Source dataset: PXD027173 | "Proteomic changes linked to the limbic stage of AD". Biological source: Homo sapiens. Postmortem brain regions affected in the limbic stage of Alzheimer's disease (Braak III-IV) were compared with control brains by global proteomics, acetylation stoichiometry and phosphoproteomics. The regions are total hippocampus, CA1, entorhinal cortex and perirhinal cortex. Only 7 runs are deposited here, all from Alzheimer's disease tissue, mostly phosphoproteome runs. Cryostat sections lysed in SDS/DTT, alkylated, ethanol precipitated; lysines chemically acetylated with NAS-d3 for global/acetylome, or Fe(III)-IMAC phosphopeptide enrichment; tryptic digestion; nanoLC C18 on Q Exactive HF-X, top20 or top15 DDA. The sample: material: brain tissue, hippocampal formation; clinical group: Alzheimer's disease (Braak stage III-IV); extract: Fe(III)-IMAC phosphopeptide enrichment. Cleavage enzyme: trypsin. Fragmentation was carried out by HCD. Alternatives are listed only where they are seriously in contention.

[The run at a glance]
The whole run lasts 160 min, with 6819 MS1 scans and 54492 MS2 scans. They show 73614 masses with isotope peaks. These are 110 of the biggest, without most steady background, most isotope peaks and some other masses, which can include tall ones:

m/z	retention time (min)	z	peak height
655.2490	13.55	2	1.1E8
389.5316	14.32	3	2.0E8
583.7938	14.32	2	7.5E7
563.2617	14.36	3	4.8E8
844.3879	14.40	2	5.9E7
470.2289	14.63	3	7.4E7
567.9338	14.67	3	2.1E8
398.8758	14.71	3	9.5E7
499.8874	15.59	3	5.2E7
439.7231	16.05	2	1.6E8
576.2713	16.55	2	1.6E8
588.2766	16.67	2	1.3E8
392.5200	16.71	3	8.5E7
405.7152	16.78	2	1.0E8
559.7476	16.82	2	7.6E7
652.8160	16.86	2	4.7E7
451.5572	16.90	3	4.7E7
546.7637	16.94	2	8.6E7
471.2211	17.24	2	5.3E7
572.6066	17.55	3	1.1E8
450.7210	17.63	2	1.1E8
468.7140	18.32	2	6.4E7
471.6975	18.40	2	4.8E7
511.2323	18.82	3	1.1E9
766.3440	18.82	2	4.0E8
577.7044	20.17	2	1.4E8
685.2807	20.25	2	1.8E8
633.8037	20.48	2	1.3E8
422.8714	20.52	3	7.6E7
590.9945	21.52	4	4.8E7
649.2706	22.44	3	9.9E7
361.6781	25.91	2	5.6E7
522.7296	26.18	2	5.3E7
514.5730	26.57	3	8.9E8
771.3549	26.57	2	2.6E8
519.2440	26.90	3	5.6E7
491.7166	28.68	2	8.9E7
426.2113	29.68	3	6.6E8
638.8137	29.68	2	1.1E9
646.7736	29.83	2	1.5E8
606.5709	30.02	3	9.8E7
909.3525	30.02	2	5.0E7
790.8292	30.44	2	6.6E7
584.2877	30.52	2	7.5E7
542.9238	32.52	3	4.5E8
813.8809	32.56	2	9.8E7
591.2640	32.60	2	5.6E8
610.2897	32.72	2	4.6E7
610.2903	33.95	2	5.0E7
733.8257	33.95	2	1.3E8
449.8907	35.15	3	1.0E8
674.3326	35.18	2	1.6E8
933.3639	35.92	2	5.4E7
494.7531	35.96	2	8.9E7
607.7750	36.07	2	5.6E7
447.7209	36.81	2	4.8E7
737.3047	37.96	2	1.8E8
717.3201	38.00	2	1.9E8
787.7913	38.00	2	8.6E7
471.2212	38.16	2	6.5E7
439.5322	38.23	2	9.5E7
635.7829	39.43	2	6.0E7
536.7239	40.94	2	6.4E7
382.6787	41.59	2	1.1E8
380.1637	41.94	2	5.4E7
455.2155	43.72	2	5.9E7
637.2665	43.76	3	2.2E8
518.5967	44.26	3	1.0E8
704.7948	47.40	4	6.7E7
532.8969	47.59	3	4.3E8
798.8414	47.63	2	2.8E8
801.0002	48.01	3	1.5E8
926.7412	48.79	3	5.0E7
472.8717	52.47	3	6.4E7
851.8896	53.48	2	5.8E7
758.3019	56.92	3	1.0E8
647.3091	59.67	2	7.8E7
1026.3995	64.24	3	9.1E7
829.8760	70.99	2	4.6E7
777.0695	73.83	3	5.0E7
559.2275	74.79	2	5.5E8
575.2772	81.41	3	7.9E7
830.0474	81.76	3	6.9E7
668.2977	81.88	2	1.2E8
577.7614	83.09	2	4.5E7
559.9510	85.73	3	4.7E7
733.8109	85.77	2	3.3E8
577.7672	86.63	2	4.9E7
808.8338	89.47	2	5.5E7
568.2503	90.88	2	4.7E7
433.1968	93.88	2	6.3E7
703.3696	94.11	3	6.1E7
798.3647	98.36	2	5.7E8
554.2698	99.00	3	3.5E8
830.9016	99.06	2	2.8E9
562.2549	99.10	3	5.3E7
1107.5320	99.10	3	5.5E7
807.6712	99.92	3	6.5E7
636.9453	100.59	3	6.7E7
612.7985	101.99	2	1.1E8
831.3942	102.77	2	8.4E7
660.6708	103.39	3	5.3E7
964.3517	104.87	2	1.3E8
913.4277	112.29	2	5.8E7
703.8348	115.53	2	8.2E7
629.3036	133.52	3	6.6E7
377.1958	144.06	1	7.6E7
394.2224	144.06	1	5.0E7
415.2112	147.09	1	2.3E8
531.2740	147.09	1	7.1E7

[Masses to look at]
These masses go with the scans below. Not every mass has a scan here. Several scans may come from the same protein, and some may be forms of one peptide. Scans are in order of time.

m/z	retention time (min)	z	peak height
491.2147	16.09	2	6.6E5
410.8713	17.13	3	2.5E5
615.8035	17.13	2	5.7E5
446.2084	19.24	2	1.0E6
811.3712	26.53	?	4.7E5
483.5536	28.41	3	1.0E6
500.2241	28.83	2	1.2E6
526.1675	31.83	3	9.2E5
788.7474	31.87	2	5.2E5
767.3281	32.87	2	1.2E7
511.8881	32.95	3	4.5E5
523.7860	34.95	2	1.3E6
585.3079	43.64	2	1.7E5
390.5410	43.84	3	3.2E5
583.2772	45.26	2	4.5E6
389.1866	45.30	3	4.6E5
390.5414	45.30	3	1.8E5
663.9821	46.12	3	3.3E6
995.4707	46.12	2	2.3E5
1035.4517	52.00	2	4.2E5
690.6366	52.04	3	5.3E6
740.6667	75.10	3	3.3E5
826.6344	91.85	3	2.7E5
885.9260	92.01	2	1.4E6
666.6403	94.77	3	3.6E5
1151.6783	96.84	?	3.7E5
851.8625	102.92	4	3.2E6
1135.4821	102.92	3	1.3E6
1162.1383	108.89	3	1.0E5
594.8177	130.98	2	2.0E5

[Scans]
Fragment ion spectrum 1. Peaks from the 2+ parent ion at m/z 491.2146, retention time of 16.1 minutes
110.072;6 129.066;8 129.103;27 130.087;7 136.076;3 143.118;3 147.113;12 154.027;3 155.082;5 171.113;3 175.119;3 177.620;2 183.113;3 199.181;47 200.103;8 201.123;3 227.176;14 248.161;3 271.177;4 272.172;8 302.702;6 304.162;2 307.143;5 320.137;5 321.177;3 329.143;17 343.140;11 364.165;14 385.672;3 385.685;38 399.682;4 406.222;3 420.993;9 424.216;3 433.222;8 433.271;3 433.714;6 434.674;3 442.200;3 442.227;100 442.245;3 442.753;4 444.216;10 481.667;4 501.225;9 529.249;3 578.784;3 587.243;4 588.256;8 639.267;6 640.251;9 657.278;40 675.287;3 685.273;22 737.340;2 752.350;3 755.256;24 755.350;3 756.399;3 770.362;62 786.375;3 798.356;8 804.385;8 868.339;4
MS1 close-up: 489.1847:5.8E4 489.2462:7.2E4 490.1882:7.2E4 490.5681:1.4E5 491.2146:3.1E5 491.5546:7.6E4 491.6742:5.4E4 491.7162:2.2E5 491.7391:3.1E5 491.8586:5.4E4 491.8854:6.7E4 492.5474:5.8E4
Ions assigned: 442.23 (p-H3PO4^2); 770.36 (y7-H3PO4); 199.18 (a2); 657.28 (b6-H2O); 385.69 (y7-H3PO4^2); 129.10 (y1-H2O); 755.26 (y6); 329.14 (b6-H2O^2); 364.17 (y3); 227.18 (b2); 147.11 (y1); 501.23 (y4); 588.26 (y5); 130.09 (y1-NH3); 110.07 (imm. H); 307.14 (y2); 868.34 (y7); 434.67 (y7^2); 675.29 (b6); 737.34 (b7-H3PO4)
Candidate: IIS[Phospho]SHGC[Carbamidomethyl]K 98%
From: Sodium/potassium-transporting ATPase subunit alpha-2 (ATP1A2, P50993)

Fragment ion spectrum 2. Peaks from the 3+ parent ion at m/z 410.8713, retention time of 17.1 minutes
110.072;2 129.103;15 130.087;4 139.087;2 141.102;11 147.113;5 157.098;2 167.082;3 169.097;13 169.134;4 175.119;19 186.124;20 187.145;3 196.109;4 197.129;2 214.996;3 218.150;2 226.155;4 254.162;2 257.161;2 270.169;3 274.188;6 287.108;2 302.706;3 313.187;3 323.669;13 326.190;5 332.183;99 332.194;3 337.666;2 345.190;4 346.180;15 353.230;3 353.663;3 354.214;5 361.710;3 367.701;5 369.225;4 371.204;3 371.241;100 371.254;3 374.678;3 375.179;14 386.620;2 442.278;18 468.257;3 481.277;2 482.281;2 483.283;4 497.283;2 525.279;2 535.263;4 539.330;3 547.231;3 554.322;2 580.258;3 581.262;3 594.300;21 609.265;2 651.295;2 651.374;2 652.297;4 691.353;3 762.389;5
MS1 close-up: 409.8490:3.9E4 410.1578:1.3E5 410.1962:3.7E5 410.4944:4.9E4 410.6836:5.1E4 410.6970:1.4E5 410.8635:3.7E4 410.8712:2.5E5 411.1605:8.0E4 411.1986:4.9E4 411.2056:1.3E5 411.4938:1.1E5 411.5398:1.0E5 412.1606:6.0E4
Ions assigned: 371.24 (y3); 594.30 (b7-H3PO4); 186.12 (y3^2); 175.12 (y1); 442.28 (y4); 346.18 (b8-H3PO4^2); 169.10 (int PA); 141.10 (int PA-CO); 274.19 (y2); 354.21 (y3-NH3); 762.39 (b9-H3PO4); 226.16 (b2); 169.13 (int PV-CO); 353.23 (y3-H2O); 691.35 (b8-H3PO4); 270.17 (y5^2); 468.26 (b5); 539.33 (y5); 497.28 (a6); 525.28 (b6); 257.16 (y2-NH3); 197.13 (int PV)
Candidate: KPNAGGS[Phospho]PAPVR 99%
From: MAP7 domain-containing protein 1 (MAP7D1, Q3KQU3)

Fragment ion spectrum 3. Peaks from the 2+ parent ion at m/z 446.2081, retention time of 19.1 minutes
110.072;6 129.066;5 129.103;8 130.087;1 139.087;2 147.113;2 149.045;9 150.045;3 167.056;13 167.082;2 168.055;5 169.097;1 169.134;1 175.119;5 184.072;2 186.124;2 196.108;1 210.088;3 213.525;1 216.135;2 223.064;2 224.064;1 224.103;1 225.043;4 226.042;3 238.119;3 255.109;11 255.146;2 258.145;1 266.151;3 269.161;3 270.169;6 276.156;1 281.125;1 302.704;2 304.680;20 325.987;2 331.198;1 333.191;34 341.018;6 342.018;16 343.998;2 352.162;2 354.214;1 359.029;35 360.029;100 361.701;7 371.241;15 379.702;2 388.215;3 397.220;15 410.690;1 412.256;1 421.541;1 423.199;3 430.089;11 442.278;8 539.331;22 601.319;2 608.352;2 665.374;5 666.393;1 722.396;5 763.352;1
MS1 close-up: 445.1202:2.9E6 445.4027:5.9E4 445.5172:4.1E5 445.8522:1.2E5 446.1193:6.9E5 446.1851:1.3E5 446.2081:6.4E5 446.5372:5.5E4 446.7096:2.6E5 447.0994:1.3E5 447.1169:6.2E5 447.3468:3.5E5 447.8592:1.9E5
Against scan 2, this peptide measures about 339.19 Da lighter. Recurring here: that scan's y1, y3, y4, y5 and y5^2. Shifted by that mass: that scan's b5 to 129.07 (b2 here).
Ions assigned: 333.19 (y7-H3PO4^2); 539.33 (y5); 304.68 (y6-H3PO4^2); 397.22 (p-H3PO4^2); 371.24 (y3); 255.11 (b4-H3PO4); 442.28 (y4); 361.70 (y8-H3PO4^2); 270.17 (y5^2); 665.37 (y7-H3PO4); 129.07 (b2); 175.12 (y1); 722.40 (y8-H3PO4); 423.20 (b6-H3PO4); 266.15 (int PAP); 608.35 (y6-H3PO4); 352.16 (b5-H3PO4); 410.69 (y8^2); 763.35 (y7); 354.21 (y3-NH3)
Candidate: AGGS[Phospho]PAPVR 99%
From: MAP7 domain-containing protein 1 (MAP7D1, Q3KQU3)

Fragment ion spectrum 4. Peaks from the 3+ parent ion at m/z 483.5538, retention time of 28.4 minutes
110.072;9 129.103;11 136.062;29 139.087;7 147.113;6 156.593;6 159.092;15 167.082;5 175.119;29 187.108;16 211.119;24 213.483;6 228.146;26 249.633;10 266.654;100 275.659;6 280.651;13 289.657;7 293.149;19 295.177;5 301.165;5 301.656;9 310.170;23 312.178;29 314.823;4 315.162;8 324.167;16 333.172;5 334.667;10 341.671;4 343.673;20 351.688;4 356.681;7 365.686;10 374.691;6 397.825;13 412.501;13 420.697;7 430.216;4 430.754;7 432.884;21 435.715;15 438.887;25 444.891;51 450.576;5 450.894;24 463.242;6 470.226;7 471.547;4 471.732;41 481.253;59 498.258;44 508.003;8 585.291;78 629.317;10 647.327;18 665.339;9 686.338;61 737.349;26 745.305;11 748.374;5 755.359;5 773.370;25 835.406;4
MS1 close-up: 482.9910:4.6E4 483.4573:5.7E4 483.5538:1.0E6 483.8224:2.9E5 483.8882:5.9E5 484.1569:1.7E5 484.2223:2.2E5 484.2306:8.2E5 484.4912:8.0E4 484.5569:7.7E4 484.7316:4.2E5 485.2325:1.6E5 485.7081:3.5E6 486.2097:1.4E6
Ions assigned: 585.29 (y4); 686.34 (y5); 481.25 (b5-H3PO4); 498.26 (y3); 175.12 (y1); 312.18 (y2); 228.15 (b2); 773.37 (y6); 211.12 (b2-NH3); 450.89 (p-H3PO4^3); 343.67 (y5^2); 293.15 (y4^2); 435.72 (y7^2); 159.09 (imm. W); 745.31 (b7-H2O); 249.63 (y3^2); 334.67 (y5-H2O^2); 665.34 (b7-H3PO4); 110.07 (imm. H); 470.23 (y8-H3PO4^2); 289.66 (b6-H3PO4^2); 156.59 (y2^2); 755.36 (y6-H2O); 333.17 (b7-H3PO4^2)
Candidate: ARPSS[Phospho]PSTSWHR 95% / ARPS[Phospho]SPSTSWHR 5%
Same sequence; the site is what is uncertain.
From: MAP7 domain-containing protein 1 (MAP7D1, Q3KQU3)

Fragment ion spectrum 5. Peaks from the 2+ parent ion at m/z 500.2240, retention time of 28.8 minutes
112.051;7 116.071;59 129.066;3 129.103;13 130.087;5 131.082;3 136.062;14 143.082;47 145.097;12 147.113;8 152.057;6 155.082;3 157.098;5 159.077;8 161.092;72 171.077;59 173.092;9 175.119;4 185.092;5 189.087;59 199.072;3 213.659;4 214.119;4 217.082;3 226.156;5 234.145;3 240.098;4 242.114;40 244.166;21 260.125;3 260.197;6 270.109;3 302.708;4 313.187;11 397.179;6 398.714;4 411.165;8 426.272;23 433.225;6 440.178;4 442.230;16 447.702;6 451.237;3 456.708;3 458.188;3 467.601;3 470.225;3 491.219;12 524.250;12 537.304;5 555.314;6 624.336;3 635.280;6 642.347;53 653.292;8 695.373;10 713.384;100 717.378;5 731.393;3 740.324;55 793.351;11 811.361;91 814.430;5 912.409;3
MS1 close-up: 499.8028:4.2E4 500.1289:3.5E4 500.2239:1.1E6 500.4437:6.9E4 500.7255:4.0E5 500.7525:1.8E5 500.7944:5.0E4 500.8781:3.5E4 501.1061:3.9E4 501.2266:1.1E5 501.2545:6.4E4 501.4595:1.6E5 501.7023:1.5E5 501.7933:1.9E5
Ions assigned: 713.38 (y7-H3PO4); 811.36 (y7); 161.09 (a2); 171.08 (b2-H2O); 189.09 (b2); 740.32 (y6); 642.35 (y6-H3PO4); 242.11 (b3-H2O); 426.27 (y4-H3PO4); 244.17 (y2); 129.10 (y1-H2O); 145.10 (int TA-CO); 524.25 (y4); 491.22 (p-H2O^2); 793.35 (y7-H2O); 313.19 (y3-H3PO4); 173.09 (int TA); 147.11 (y1); 411.17 (y3); 653.29 (y5); 159.08 (int AS); 635.28 (y5-H2O); 555.31 (y5-H3PO4); 397.18 (y7-H2O^2); 447.70 (y8-H2O^2); 130.09 (y1-NH3); 226.16 (y2-H2O); 814.43 (y8-H3PO4); 260.13 (b3); 217.08 (int SE); 456.71 (y8^2); 912.41 (y8); 451.24 (p-H3PO4^2); 199.07 (int SE-H2O); 155.08 (int TA-H2O); 131.08 (int AS-CO); 458.19 (b5-H2O)
Candidate: STASELS[Phospho]PK 99%
From: MAP7 domain-containing protein 1 (MAP7D1, Q3KQU3)

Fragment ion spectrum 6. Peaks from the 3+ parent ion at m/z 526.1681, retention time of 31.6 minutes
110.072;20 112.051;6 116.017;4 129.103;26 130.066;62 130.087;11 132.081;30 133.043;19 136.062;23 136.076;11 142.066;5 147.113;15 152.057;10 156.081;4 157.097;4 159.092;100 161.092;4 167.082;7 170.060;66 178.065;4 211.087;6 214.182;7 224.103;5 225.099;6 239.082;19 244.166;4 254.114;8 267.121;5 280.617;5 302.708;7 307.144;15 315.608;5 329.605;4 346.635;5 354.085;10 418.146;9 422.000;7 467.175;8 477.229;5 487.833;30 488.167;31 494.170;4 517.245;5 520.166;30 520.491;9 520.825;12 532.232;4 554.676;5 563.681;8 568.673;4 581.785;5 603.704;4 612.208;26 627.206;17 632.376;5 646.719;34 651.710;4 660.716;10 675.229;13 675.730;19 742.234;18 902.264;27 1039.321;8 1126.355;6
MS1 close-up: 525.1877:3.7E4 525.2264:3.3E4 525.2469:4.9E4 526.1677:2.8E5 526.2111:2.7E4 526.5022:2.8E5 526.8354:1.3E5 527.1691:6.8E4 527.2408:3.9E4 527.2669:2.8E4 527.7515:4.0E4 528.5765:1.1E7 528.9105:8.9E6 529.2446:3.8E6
Ions assigned: 159.09 (imm. W); 646.72 (y10-H3PO4^2); 520.17 (y7^2); 902.26 (y6); 129.10 (y1-H2O); 612.21 (y9^2); 110.07 (imm. H); 133.04 (imm. C(cam)); 742.23 (y5); 627.21 (y4); 147.11 (y1); 307.14 (y2); 675.23 (b5); 520.83 (p-NH3^3 iso1); 130.09 (y1-NH3); 354.09 (b2); 520.49 (p-NH3^3); 563.68 (y8^2); 467.18 (y3); 1039.32 (y7); 225.10 (int SH); 1126.36 (y8); 554.68 (y8-H2O^2)
Candidate: WS[Phospho]PSHC[Carbamidomethyl]DC[Carbamidomethyl]C[Carbamidomethyl]C[Carbamidomethyl]K 99%
From: BTB/POZ domain-containing protein KCTD16 (KCTD16, Q68DU8)

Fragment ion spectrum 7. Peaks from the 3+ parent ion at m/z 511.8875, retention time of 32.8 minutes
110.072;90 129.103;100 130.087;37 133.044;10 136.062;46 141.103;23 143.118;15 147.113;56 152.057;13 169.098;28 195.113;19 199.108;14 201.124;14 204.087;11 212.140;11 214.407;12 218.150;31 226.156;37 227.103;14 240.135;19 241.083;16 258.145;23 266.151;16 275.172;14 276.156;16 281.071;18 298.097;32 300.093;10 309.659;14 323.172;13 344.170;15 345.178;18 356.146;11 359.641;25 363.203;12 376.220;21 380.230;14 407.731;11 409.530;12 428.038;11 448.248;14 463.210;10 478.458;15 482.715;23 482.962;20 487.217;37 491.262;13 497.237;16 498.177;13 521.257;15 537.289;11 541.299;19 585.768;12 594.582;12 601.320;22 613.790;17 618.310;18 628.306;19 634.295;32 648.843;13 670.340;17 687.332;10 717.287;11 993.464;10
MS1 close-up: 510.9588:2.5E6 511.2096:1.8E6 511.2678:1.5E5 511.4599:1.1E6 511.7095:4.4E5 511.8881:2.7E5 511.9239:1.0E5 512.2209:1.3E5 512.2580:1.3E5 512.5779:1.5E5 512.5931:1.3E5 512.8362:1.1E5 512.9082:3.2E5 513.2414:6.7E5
Ions assigned: 129.10 (y1-H2O); 147.11 (y1); 130.09 (y1-NH3); 634.30 (y12-H3PO4^2); 218.15 (y2); 169.10 (b2); 141.10 (a2); 618.31 (y6); 266.15 (b3); 521.26 (y5); 344.17 (y7-H3PO4^2); 309.66 (y6^2); 201.12 (y2-NH3); 323.17 (int PPQ); 491.26 (b5); 585.77 (y11-H3PO4^2); 363.20 (b4); 687.33 (y7-H3PO4)
Candidate: PAPPQEES[Phospho]PSSEAK 99%
From: MAP7 domain-containing protein 1 (MAP7D1, Q3KQU3)

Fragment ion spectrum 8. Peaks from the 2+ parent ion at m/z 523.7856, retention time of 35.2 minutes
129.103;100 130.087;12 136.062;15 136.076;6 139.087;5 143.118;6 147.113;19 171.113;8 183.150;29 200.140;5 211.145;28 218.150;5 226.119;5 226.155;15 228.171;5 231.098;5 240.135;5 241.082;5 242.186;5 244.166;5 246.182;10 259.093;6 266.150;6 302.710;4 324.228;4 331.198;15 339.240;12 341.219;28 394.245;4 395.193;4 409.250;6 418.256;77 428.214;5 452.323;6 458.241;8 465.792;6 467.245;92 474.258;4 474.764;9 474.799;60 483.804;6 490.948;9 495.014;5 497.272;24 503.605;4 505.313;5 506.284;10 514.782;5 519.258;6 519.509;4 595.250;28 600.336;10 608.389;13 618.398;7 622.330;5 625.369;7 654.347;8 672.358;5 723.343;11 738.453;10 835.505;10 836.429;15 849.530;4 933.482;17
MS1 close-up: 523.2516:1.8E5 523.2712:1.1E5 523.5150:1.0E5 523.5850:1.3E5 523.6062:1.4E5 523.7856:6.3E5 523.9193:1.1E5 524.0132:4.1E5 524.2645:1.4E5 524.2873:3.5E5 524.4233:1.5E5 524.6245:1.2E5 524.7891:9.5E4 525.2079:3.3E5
Ions assigned: 129.10 (y1-H2O); 467.25 (y8^2); 418.26 (y8-H3PO4^2); 474.80 (p-H3PO4^2); 183.15 (a2); 595.25 (y5); 211.15 (b2); 497.27 (y5-H3PO4); 147.11 (y1); 933.48 (y8); 836.43 (y7); 331.20 (y3); 226.16 (int KP); 339.24 (int PLK); 130.09 (y1-NH3); 723.34 (y6); 738.45 (y7-H3PO4); 835.51 (y8-H3PO4); 458.24 (y8-H2O^2); 625.37 (y6-H3PO4); 618.40 (b6-H3PO4); 452.32 (b4); 218.15 (b4-NH3^2); 514.78 (p-H2O^2); 242.19 (int LK); 324.23 (b3)
Candidate: IPLKPS[Phospho]PSK 98%
From: Phosphatidylinositol 4-phosphate 5-kinase type-1 alpha (PIP5K1A, Q99755) (or a close relative)

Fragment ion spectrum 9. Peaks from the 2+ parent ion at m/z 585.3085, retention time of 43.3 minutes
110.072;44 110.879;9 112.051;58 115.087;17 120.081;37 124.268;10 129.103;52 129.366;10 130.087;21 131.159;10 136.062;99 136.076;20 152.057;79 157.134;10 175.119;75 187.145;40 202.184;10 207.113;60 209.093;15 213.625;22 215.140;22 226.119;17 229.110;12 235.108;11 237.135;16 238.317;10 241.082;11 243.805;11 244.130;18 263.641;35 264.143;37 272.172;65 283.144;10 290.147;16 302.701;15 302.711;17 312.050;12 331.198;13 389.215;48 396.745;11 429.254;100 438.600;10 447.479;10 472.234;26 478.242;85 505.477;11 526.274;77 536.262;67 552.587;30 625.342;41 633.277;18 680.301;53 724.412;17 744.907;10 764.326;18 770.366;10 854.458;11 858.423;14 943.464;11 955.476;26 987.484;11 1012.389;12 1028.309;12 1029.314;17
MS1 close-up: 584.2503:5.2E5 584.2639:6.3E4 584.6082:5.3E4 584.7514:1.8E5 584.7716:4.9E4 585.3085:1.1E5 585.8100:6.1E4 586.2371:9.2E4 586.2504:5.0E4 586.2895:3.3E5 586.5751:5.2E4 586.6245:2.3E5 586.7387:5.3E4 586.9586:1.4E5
Ions assigned: 429.25 (y8-H3PO4^2); 478.24 (y8^2); 526.27 (y9-NH3^2); 175.12 (y1); 272.17 (y2); 187.15 (a2); 955.48 (y8); 215.14 (b2); 633.28 (y5); 858.42 (y7)
Candidate: TLPPKPPS[Phospho]PR 99%
From: MAP7 domain-containing protein 1 (MAP7D1, Q3KQU3)

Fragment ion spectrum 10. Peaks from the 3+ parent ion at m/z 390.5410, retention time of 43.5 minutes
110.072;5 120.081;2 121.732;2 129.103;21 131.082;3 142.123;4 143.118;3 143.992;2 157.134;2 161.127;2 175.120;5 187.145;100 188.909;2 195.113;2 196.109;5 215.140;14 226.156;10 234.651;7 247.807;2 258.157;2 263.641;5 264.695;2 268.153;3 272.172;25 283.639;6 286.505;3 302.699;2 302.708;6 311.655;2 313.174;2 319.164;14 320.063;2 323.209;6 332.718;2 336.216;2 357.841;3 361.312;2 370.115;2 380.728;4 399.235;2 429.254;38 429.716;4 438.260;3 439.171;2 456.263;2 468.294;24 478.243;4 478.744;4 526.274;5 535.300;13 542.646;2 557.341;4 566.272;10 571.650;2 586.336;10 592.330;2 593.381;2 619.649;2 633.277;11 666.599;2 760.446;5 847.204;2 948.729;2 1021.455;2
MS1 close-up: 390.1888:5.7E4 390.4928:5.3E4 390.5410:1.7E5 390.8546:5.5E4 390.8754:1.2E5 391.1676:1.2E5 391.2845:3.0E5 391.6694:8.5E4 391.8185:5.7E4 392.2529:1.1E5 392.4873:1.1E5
Same neutral mass as scan 9, at another charge and at about the same time. Recurring here: scan 9's b2, y1, y2, y5 and y8^2.
Ions assigned: 187.15 (a2); 429.25 (y8-H3PO4^2); 272.17 (y2); 215.14 (b2); 319.16 (y8^3); 535.30 (y5-H3PO4); 633.28 (y5); 226.16 (int PK); 323.21 (int PPK); 760.45 (y7-H3PO4); 175.12 (y1); 526.27 (y9-NH3^2); 478.74 (y8^2 iso1); 429.72 (y7^2); 478.24 (y8^2); 380.73 (y7-H3PO4^2); 268.15 (y5-H3PO4^2); 439.17 (y3); 195.11 (int PP)
Candidate: TLPPKPPS[Phospho]PR 99%
From: MAP7 domain-containing protein 1 (MAP7D1, Q3KQU3)

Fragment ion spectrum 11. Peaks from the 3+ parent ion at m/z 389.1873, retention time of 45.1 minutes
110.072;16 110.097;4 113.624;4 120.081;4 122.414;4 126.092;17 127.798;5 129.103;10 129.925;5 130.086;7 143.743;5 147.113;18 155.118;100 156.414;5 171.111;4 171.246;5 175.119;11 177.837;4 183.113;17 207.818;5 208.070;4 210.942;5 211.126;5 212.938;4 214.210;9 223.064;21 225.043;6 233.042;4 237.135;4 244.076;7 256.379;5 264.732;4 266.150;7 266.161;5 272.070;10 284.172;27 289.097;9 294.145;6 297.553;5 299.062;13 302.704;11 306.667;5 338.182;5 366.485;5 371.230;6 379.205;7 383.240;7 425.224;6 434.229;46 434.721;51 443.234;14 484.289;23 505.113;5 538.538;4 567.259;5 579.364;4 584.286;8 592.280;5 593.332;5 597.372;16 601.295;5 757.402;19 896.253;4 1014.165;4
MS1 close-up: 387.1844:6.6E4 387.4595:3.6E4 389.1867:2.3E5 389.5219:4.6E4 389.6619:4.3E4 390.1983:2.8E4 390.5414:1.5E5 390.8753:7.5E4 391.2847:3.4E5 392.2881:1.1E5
Ions assigned: 434.72 (y7-NH3^2); 434.23 (y7-H2O^2); 284.17 (y2); 484.29 (y4); 757.40 (y6); 147.11 (y1); 183.11 (b2-H3PO4); 597.37 (y5); 110.07 (imm. H); 443.23 (y7^2); 129.10 (y1-H2O); 289.10 (int QC[Carbamidomethyl]); 584.29 (b5-H3PO4); 383.24 (y3); 379.21 (y6^2); 130.09 (y1-NH3); 338.18 (int TVH); 266.16 (y2-H2O); 579.36 (y5-H2O); 237.14 (int VH)
Candidate: S[Phospho]IQC[Carbamidomethyl]LTVHK 99%
From: WD repeat-containing protein 1 (WDR1, O75083)

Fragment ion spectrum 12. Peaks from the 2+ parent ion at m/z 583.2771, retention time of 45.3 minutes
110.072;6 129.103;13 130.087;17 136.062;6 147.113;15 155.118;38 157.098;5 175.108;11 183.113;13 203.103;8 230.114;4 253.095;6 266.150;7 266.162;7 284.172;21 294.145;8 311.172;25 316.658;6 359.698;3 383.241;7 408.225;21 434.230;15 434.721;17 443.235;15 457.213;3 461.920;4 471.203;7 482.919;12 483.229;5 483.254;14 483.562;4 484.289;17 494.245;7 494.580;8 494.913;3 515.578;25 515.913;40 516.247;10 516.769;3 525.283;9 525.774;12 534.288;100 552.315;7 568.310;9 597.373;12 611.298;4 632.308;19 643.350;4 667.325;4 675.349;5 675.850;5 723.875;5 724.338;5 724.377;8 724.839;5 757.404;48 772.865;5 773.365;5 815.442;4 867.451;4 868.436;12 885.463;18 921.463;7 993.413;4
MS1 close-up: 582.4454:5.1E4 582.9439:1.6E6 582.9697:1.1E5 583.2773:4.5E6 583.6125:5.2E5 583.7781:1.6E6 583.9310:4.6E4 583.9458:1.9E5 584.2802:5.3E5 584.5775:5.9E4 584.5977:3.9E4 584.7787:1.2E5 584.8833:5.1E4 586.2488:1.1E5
Same neutral mass as scan 11, at another charge and at about the same time. Shared peaks include scan 11's y1, y2, y3, y4, y5, y6 and y7^2.
Ions assigned: 534.29 (p-H3PO4^2); 757.40 (y6); 311.17 (b3-H3PO4); 284.17 (y2); 885.46 (y7); 130.09 (y1-NH3); 434.72 (y7-NH3^2); 484.29 (y4); 443.24 (y7^2); 434.23 (y7-H2O^2); 147.11 (y1); 129.10 (y1-H2O); 183.11 (b2-H3PO4); 868.44 (y7-NH3); 597.37 (y5); 383.24 (y3); 266.16 (y2-H2O); 921.46 (b8-H3PO4); 471.20 (b4-H3PO4); 253.10 (a2); 110.07 (imm. H); 867.45 (y7-H2O)
Candidate: S[Phospho]IQC[Carbamidomethyl]LTVHK 99%
From: WD repeat-containing protein 1 (WDR1, O75083)

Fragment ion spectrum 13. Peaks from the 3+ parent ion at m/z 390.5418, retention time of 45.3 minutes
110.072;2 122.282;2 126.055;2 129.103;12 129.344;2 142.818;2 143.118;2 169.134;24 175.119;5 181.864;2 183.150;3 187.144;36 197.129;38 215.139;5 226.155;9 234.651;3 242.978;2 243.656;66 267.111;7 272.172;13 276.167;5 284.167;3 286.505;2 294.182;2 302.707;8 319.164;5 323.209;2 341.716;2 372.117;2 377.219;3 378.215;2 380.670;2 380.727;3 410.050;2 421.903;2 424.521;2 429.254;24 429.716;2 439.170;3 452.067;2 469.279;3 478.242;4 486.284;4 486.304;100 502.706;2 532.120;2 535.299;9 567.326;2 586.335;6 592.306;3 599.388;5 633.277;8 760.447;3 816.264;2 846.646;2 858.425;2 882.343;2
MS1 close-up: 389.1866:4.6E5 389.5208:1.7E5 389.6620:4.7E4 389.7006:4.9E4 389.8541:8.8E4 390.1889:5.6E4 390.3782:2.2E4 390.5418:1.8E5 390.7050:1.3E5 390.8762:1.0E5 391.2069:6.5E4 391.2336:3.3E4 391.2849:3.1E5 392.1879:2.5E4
The same neutral mass as scan 9, in a different charge state, but 2 min later. The peaks in common include scan 9's b2, y1, y2, y5, y7 and y8^2.
Ions assigned: 197.13 (b2-H2O); 187.14 (a2); 429.25 (y8-H3PO4^2); 272.17 (y2); 535.30 (y5-H3PO4); 633.28 (y5); 215.14 (b2); 319.16 (y8^3); 175.12 (y1); 478.24 (y8^2); 380.73 (y7-H3PO4^2); 439.17 (y3); 760.45 (y7-H3PO4); 323.21 (int PPK); 294.18 (b3-H2O); 858.43 (y7); 429.72 (y7^2)
Candidate: TLPPKPPS[Phospho]PR 99%
From: MAP7 domain-containing protein 1 (MAP7D1, Q3KQU3)

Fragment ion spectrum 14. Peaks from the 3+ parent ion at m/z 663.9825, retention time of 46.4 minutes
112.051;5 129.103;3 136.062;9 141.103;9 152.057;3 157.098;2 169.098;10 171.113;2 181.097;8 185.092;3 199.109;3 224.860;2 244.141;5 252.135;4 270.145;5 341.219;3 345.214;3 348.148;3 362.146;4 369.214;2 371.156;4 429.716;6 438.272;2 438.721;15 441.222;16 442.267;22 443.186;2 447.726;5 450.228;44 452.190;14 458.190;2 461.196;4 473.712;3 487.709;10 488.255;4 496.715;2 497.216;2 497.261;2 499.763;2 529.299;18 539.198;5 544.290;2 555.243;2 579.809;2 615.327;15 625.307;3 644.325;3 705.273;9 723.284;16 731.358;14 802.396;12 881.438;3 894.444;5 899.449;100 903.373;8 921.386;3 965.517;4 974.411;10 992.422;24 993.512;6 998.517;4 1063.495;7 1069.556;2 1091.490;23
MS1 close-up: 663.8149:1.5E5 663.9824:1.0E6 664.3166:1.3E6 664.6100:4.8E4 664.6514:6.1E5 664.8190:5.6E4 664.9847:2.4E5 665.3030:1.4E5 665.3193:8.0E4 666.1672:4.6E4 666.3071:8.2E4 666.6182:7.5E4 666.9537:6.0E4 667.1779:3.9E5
Ions assigned: 899.45 (y9); 450.23 (y9^2); 992.42 (b9); 1091.49 (b10); 442.27 (y4); 529.30 (y5); 723.28 (b6); 441.22 (b4-H3PO4); 731.36 (y7); 452.19 (b8-H2O^2); 802.40 (y8); 487.71 (b9-H2O^2); 169.10 (int PA); 974.41 (b9-H2O); 705.27 (b6-H2O); 141.10 (int PA-CO); 181.10 (int PT-H2O); 903.37 (b8-H2O); 1063.50 (a10); 993.51 (b10-H3PO4); 894.44 (b9-H3PO4); 447.73 (b9-H3PO4^2); 539.20 (b4); 270.15 (int PTA); 244.14 (b2); 252.14 (int PTA-H2O); 371.16 (int PASD); 461.20 (b8^2); 998.52 (y10); 362.15 (b6^2); 921.39 (b8); 644.33 (y6); 881.44 (y9-H2O); 345.21 (y3); 199.11 (int PT); 185.09 (int PS); 129.10 (y1-H2O); 625.31 (b6-H3PO4); 369.21 (int PTAV); 171.11 (int AV); 555.24 (int PASDSP); 497.22 (b9^2 iso1); 497.26 (b10-H3PO4^2); 496.72 (b9^2); 458.19 (int PASDS); 499.76 (y10^2); 157.10 (int PS-CO); 1069.56 (y11)
Candidate: RSS[Phospho]QPSPTAVPASDSPPTK 85% / RS[Phospho]SQPSPTAVPASDSPPTK 10%
Same sequence; the site is what is uncertain.
From: MAP7 domain-containing protein 1 (MAP7D1, Q3KQU3)

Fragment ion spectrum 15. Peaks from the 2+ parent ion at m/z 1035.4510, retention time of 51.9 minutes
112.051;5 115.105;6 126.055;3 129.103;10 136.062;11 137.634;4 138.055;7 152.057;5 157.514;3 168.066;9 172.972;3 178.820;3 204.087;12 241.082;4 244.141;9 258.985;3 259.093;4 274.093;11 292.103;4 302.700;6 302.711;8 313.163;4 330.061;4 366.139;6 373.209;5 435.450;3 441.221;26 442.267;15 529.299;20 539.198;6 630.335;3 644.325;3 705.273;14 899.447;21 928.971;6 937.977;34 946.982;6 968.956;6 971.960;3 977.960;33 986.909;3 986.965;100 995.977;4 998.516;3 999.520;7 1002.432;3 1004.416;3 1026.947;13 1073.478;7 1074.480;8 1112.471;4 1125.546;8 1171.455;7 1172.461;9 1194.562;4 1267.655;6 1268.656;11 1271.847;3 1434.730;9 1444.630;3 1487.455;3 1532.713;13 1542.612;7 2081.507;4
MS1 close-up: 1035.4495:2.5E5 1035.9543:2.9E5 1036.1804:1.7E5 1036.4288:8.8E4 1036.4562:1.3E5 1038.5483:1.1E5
Relative to scan 14, this peptide measures about 79.96 Da heavier. Recurring here: that scan's b2, b4, y4, y5, y6, y9 and y10. Moved by the same mass: scan 14's b10 to 1171.46.
Ions assigned: 441.22 (b4-H3PO4); 899.45 (y9); 529.30 (y5); 442.27 (y4); 705.27 (b6-H3PO4); 1026.95 (p-NH3^2); 129.10 (y1-H2O); 244.14 (b2); 1172.46 (b10 iso1); 1074.48 (b10-H3PO4 iso1); 1171.46 (b10); 1073.48 (b10-H3PO4); 539.20 (b4); 1267.66 (y13); 313.16 (b3-H3PO4); 644.33 (y6); 998.52 (y10)
Candidate: RSS[Phospho]QPS[Phospho]PTAVPASDSPPTK 85% / RS[Phospho]SQPS[Phospho]PTAVPASDSPPTK 15%
Same sequence; the site is what is uncertain.
From: MAP7 domain-containing protein 1 (MAP7D1, Q3KQU3)

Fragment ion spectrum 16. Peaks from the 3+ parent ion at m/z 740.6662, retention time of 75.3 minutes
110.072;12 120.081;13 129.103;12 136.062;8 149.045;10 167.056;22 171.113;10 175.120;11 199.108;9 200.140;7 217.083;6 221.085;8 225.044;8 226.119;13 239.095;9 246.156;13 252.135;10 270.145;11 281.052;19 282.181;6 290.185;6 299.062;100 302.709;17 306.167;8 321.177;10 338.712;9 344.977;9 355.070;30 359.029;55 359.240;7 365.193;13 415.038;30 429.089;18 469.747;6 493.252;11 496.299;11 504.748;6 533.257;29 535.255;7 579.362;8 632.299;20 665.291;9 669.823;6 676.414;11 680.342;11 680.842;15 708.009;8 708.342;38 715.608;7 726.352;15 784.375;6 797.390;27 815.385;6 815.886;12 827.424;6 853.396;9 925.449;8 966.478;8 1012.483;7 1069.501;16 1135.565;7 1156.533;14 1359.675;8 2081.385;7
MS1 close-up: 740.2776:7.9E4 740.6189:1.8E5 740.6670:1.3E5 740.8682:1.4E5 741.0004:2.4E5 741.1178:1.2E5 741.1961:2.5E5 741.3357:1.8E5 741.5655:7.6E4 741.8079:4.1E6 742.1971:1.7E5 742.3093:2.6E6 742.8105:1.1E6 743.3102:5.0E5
Ions assigned: 708.34 (y6-H2O); 797.39 (y7); 1069.50 (y10); 726.35 (y6); 1156.53 (y11); 120.08 (imm. F); 246.16 (y2); 365.19 (b3); 815.89 (y16-H3PO4^2 iso1); 110.07 (imm. H); 496.30 (y4); 493.25 (b4); 175.12 (y1); 853.40 (b8-H3PO4); 708.01 (p-H3PO4^3); 925.45 (y8); 306.17 (y5^2); 966.48 (b9-H3PO4); 200.14 (a2); 535.26 (y10^2); 1012.48 (y9); 359.24 (y3); 815.39 (y16-H3PO4^2); 784.38 (b7); 669.82 (y13-H3PO4^2)
Candidate: NLHQSGFS[Phospho]LSGSQADDHIAR 98%
From: Dihydropyrimidinase-related protein 4 (DPYSL4, O14531)

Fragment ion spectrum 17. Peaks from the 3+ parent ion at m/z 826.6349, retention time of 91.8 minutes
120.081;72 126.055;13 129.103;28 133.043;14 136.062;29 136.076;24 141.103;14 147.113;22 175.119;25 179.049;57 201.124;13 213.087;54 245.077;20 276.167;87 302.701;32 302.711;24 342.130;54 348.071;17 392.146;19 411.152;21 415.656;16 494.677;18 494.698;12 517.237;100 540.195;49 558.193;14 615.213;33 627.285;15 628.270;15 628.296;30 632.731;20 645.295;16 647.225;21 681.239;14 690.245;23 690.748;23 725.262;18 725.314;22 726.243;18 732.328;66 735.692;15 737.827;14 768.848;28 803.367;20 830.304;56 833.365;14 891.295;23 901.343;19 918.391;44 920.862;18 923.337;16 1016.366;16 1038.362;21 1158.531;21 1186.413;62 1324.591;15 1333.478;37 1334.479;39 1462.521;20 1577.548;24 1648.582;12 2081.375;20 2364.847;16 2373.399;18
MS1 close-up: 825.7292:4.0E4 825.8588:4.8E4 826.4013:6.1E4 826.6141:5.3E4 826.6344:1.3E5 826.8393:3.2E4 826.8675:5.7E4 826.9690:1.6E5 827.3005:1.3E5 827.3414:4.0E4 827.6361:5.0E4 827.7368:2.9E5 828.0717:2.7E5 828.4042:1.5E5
Ions assigned: 517.24 (y5-H3PO4); 276.17 (y2); 120.08 (imm. F); 732.33 (y7-H3PO4); 1186.41 (b10); 830.30 (y7); 213.09 (int PD); 342.13 (int PDE); 540.20 (b5); 918.39 (y9-H3PO4); 1334.48 (b11 iso1); 1333.48 (b11); 615.21 (y5); 175.12 (y1); 1577.55 (b13); 411.15 (b4); 245.08 (int DE); 1462.52 (b12); 803.37 (y8-H3PO4); 392.15 (int DEF); 901.34 (y8); 920.86 (y16-H3PO4^2); 725.26 (y6-H2O); 726.24 (y6-NH3); 1016.37 (y9); 923.34 (b16-H2O^2); 645.30 (y6-H3PO4); 415.66 (y7^2); 558.19 (y4); 133.04 (imm. C(cam)); 1648.58 (b14)
Candidate: [Gln->pyro-Glu]-QSPDEFC[Carbamidomethyl]HSDFEDASQGS[Phospho]DTR 99%
From: BTB/POZ domain-containing protein KCTD16 (KCTD16, Q68DU8)

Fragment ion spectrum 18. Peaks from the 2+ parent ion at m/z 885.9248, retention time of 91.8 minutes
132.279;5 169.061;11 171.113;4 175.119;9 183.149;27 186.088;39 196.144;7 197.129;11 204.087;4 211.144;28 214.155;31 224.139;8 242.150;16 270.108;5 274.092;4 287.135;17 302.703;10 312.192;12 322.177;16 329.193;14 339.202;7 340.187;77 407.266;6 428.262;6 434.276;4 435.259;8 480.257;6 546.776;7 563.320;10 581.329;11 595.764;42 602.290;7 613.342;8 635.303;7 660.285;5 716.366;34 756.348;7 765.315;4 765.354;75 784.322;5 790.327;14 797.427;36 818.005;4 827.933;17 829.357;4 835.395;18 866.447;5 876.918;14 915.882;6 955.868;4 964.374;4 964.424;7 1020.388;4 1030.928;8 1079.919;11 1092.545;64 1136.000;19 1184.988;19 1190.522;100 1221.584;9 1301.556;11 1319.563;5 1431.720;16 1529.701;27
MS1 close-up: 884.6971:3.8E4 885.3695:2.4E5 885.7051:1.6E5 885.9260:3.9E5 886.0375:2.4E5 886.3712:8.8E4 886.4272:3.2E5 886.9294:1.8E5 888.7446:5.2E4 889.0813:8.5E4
Ions assigned: 1190.52 (y11); 340.19 (int PLE); 765.35 (y14^2); 1092.55 (y11-H3PO4); 595.76 (y11^2); 186.09 (int GQ); 797.43 (y8); 716.37 (y14-H3PO4^2); 214.16 (a2); 211.14 (int LP); 183.15 (int LP-CO); 1529.70 (y14); 1431.72 (y14-H3PO4); 242.15 (b2); 322.18 (b3-NH3); 876.92 (p-H2O^2); 329.19 (y3); 1301.56 (y12-H2O); 581.33 (b5); 563.32 (b5-H2O); 175.12 (y1); 1221.58 (y12-H3PO4); 435.26 (b4-NH3); 613.34 (y6); 224.14 (b2-H2O); 339.20 (b3); 756.35 (y14-H2O^2); 546.78 (y11-H3PO4^2); 964.42 (y9); 428.26 (y4); 660.29 (y12^2); 866.45 (y9-H3PO4); 1319.56 (y12); 434.28 (b4-H2O)
Candidate: QLPLEPES[Phospho]PSGQVGPR 99%
From: MAP7 domain-containing protein 1 (MAP7D1, Q3KQU3)

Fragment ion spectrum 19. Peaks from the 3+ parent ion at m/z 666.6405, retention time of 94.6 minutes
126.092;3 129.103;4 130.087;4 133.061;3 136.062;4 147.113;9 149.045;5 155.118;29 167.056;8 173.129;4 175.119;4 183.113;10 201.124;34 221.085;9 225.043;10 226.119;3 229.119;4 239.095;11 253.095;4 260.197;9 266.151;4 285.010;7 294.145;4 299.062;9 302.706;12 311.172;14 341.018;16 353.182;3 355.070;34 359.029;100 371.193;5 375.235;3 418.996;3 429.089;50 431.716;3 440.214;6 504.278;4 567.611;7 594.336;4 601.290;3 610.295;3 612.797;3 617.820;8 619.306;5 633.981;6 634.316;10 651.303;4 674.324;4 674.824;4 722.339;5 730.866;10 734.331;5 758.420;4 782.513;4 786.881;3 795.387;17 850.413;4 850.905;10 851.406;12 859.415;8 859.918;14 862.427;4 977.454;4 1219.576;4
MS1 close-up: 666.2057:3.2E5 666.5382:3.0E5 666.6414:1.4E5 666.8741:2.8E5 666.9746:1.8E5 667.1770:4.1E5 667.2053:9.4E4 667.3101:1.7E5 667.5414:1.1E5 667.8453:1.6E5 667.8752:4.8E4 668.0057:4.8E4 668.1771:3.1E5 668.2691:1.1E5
Ions assigned: 795.39 (y13^2); 311.17 (b3-H3PO4); 859.92 (y14^2 iso1); 851.41 (y14-NH3^2 iso1); 730.87 (y12^2); 634.32 (p-H3PO4^3 iso1); 183.11 (b2-H3PO4); 850.91 (y14-NH3^2); 859.42 (y14^2); 440.21 (b4-H3PO4); 633.98 (p-H3PO4^3); 734.33 (y6); 619.31 (y5); 371.19 (int IQE); 674.82 (y11^2 iso1); 253.10 (a2); 175.12 (y1); 1219.58 (y10); 674.32 (y11^2); 504.28 (y4); 862.43 (y7); 977.45 (y8); 850.41 (y14-H2O^2); 610.30 (y10^2); 431.72 (y7^2); 375.24 (y3); 601.29 (y5-H2O); 353.18 (int IQE-H2O); 786.88 (y13-NH3^2)
Candidate: S[Phospho]IQEIQELDKDDESLR 99%
From: Rho GDP-dissociation inhibitor 1 (ARHGDIA, P52565)

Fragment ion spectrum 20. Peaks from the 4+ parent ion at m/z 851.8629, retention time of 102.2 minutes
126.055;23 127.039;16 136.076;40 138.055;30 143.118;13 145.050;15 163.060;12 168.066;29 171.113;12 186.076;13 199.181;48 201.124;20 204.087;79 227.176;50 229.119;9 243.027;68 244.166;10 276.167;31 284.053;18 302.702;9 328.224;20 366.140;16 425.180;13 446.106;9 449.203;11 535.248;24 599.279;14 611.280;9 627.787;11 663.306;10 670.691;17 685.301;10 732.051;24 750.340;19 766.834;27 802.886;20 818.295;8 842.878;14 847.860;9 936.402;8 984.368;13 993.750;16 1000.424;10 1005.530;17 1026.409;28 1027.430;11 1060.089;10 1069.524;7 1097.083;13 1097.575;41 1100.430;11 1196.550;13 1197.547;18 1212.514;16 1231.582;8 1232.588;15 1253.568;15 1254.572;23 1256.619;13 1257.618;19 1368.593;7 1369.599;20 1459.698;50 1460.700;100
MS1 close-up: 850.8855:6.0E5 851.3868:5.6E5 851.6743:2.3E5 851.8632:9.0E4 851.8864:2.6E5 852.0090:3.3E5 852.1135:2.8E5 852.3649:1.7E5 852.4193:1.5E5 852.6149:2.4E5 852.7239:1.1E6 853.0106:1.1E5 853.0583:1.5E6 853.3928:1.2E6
Ions assigned: 227.18 (b2); 199.18 (a2); 276.17 (y2); 1026.41 (y26^3); 535.25 (y5); 328.22 (b3); 750.34 (y7); 1212.51 (y11); 1100.43 (y19^2); 663.31 (y6); 1060.09 (y27^3); 936.40 (y9)
Candidate: LLTPDEIKQS[Phospho]PDEFC[Carbamidomethyl]HSDFEDASQGSDTR 90%
From: BTB/POZ domain-containing protein KCTD16 (KCTD16, Q68DU8)

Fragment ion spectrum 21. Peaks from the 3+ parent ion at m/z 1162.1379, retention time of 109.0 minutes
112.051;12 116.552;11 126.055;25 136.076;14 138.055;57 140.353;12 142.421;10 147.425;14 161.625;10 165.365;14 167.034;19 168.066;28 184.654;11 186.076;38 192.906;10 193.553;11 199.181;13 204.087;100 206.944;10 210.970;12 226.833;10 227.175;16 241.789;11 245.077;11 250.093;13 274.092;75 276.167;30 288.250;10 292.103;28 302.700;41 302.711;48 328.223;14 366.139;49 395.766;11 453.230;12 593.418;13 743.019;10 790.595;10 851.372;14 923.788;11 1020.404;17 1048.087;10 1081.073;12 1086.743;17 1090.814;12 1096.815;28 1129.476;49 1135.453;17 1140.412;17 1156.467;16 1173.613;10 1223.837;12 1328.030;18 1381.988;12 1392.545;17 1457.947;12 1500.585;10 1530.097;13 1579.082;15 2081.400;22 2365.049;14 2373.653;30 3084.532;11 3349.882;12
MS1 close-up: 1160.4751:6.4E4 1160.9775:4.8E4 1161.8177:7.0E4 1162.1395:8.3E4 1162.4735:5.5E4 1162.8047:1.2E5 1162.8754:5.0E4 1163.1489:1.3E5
Ions assigned: 1129.48 (p-H3PO4^3); 276.17 (y2); 1140.41 (y19^2); 1086.74 (y27^3); 1156.47 (p-NH3^3); 227.18 (b2); 1579.08 (y26^2); 328.22 (b3); 1530.10 (y26-H3PO4^2); 199.18 (a2)
Candidate: LLTPDEIKQS[Phospho]PDEFC[Carbamidomethyl]HS[Phospho]DFEDASQGSDTR 40% / LLTPDEIKQS[Phospho]PDEFC[Carbamidomethyl]HSDFEDAS[Phospho]QGSDTR 10% / none of these 50%
Same sequence; the site is what is uncertain.
From: BTB/POZ domain-containing protein KCTD16 (KCTD16, Q68DU8), if the peptide is right

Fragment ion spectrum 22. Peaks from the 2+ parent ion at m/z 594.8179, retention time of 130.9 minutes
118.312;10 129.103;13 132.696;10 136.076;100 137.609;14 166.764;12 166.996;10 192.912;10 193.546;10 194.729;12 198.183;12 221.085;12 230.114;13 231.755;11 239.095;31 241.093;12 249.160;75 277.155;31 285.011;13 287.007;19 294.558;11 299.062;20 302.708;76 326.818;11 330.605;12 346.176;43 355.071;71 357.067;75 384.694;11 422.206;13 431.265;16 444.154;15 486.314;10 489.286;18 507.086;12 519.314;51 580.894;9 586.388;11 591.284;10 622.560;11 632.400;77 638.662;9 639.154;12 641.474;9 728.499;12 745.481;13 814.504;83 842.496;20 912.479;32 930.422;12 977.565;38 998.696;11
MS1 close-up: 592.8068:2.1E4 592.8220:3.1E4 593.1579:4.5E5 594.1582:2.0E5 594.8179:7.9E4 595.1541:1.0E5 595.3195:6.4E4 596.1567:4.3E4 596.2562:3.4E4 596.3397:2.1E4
Ions assigned: 136.08 (imm. Y); 814.50 (y8-H3PO4); 632.40 (y6); 249.16 (a2); 519.31 (y5); 346.18 (b3-H3PO4); 977.57 (y9-H3PO4); 912.48 (y8); 277.16 (b2); 489.29 (y9-H3PO4^2); 444.15 (b3); 129.10 (y1-H2O); 745.48 (y7)
Candidate: LYS[Phospho]ILGTTLK 99%
From: WD repeat-containing protein 1 (WDR1, O75083)

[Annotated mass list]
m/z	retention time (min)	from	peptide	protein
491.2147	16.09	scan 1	IIS[Phospho]SHGC[Carbamidomethyl]K	ATP1A2
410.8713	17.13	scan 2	KPNAGGS[Phospho]PAPVR	MAP7D1
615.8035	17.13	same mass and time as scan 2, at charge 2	KPNAGGS[Phospho]PAPVR	MAP7D1
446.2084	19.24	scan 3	AGGS[Phospho]PAPVR	MAP7D1
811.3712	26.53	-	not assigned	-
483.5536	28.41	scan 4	ARPSS[Phospho]PSTSWHR (site uncertain)	MAP7D1
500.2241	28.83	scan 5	STASELS[Phospho]PK	MAP7D1
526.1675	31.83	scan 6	WS[Phospho]PSHC[Carbamidomethyl]DC[Carbamidomethyl]C[Carbamidomethyl]C[Carbamidomethyl]K	KCTD16
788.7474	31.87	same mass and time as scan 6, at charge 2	WS[Phospho]PSHC[Carbamidomethyl]DC[Carbamidomethyl]C[Carbamidomethyl]C[Carbamidomethyl]K	KCTD16
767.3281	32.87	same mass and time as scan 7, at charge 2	PAPPQEES[Phospho]PSSEAK	MAP7D1
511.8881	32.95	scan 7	PAPPQEES[Phospho]PSSEAK	MAP7D1
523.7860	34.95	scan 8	IPLKPS[Phospho]PSK	PIP5K1A (or a close relative)
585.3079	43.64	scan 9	TLPPKPPS[Phospho]PR	MAP7D1
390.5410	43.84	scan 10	TLPPKPPS[Phospho]PR	MAP7D1
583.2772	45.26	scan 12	S[Phospho]IQC[Carbamidomethyl]LTVHK	WDR1
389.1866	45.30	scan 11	S[Phospho]IQC[Carbamidomethyl]LTVHK	WDR1
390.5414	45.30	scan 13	TLPPKPPS[Phospho]PR	MAP7D1
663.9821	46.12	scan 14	RSS[Phospho]QPSPTAVPASDSPPTK (site uncertain)	MAP7D1
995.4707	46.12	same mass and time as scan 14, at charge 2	RSS[Phospho]QPSPTAVPASDSPPTK (site uncertain)	MAP7D1
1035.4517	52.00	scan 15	RSS[Phospho]QPS[Phospho]PTAVPASDSPPTK (site uncertain)	MAP7D1
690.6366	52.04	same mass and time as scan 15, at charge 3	RSS[Phospho]QPS[Phospho]PTAVPASDSPPTK (site uncertain)	MAP7D1
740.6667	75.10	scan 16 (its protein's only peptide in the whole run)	NLHQSGFS[Phospho]LSGSQADDHIAR	DPYSL4 (rests on one peptide)
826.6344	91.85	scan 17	[Gln->pyro-Glu]-QSPDEFC[Carbamidomethyl]HSDFEDASQGS[Phospho]DTR	KCTD16
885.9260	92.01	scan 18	QLPLEPES[Phospho]PSGQVGPR	MAP7D1
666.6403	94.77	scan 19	S[Phospho]IQEIQELDKDDESLR	ARHGDIA
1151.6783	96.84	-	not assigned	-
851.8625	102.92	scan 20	LLTPDEIKQS[Phospho]PDEFC[Carbamidomethyl]HSDFEDASQGSDTR	KCTD16
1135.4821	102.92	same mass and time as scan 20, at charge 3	LLTPDEIKQS[Phospho]PDEFC[Carbamidomethyl]HSDFEDASQGSDTR	KCTD16
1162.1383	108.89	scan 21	LLTPDEIKQS[Phospho]PDEFC[Carbamidomethyl]HS[Phospho]DFEDASQGSDTR (only a guess)	KCTD16, if the peptide is right
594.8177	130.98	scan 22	LYS[Phospho]ILGTTLK	WDR1

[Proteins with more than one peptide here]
- Scans 2, 3, 4, 5, 7, 9, 10, 13, 14, 15 and 18: 8 peptides of MAP7 domain-containing protein 1 (MAP7D1, Q3KQU3). These scans cover residues 63-92, 111-129, 393-404, 454-462, 465-476 and 489-498 of its 841 residues.
- Scans 6, 17 and 20: 3 peptides of BTB/POZ domain-containing protein KCTD16 (KCTD16, Q68DU8). These scans cover residues 121-149 and 283-293 of its 428 residues. Scan 21 may belong here too.
- Scans 11, 12 and 22: 2 peptides of WD repeat-containing protein 1 (WDR1, O75083). These scans cover residues 322-330 and 471-480 of its 606 residues.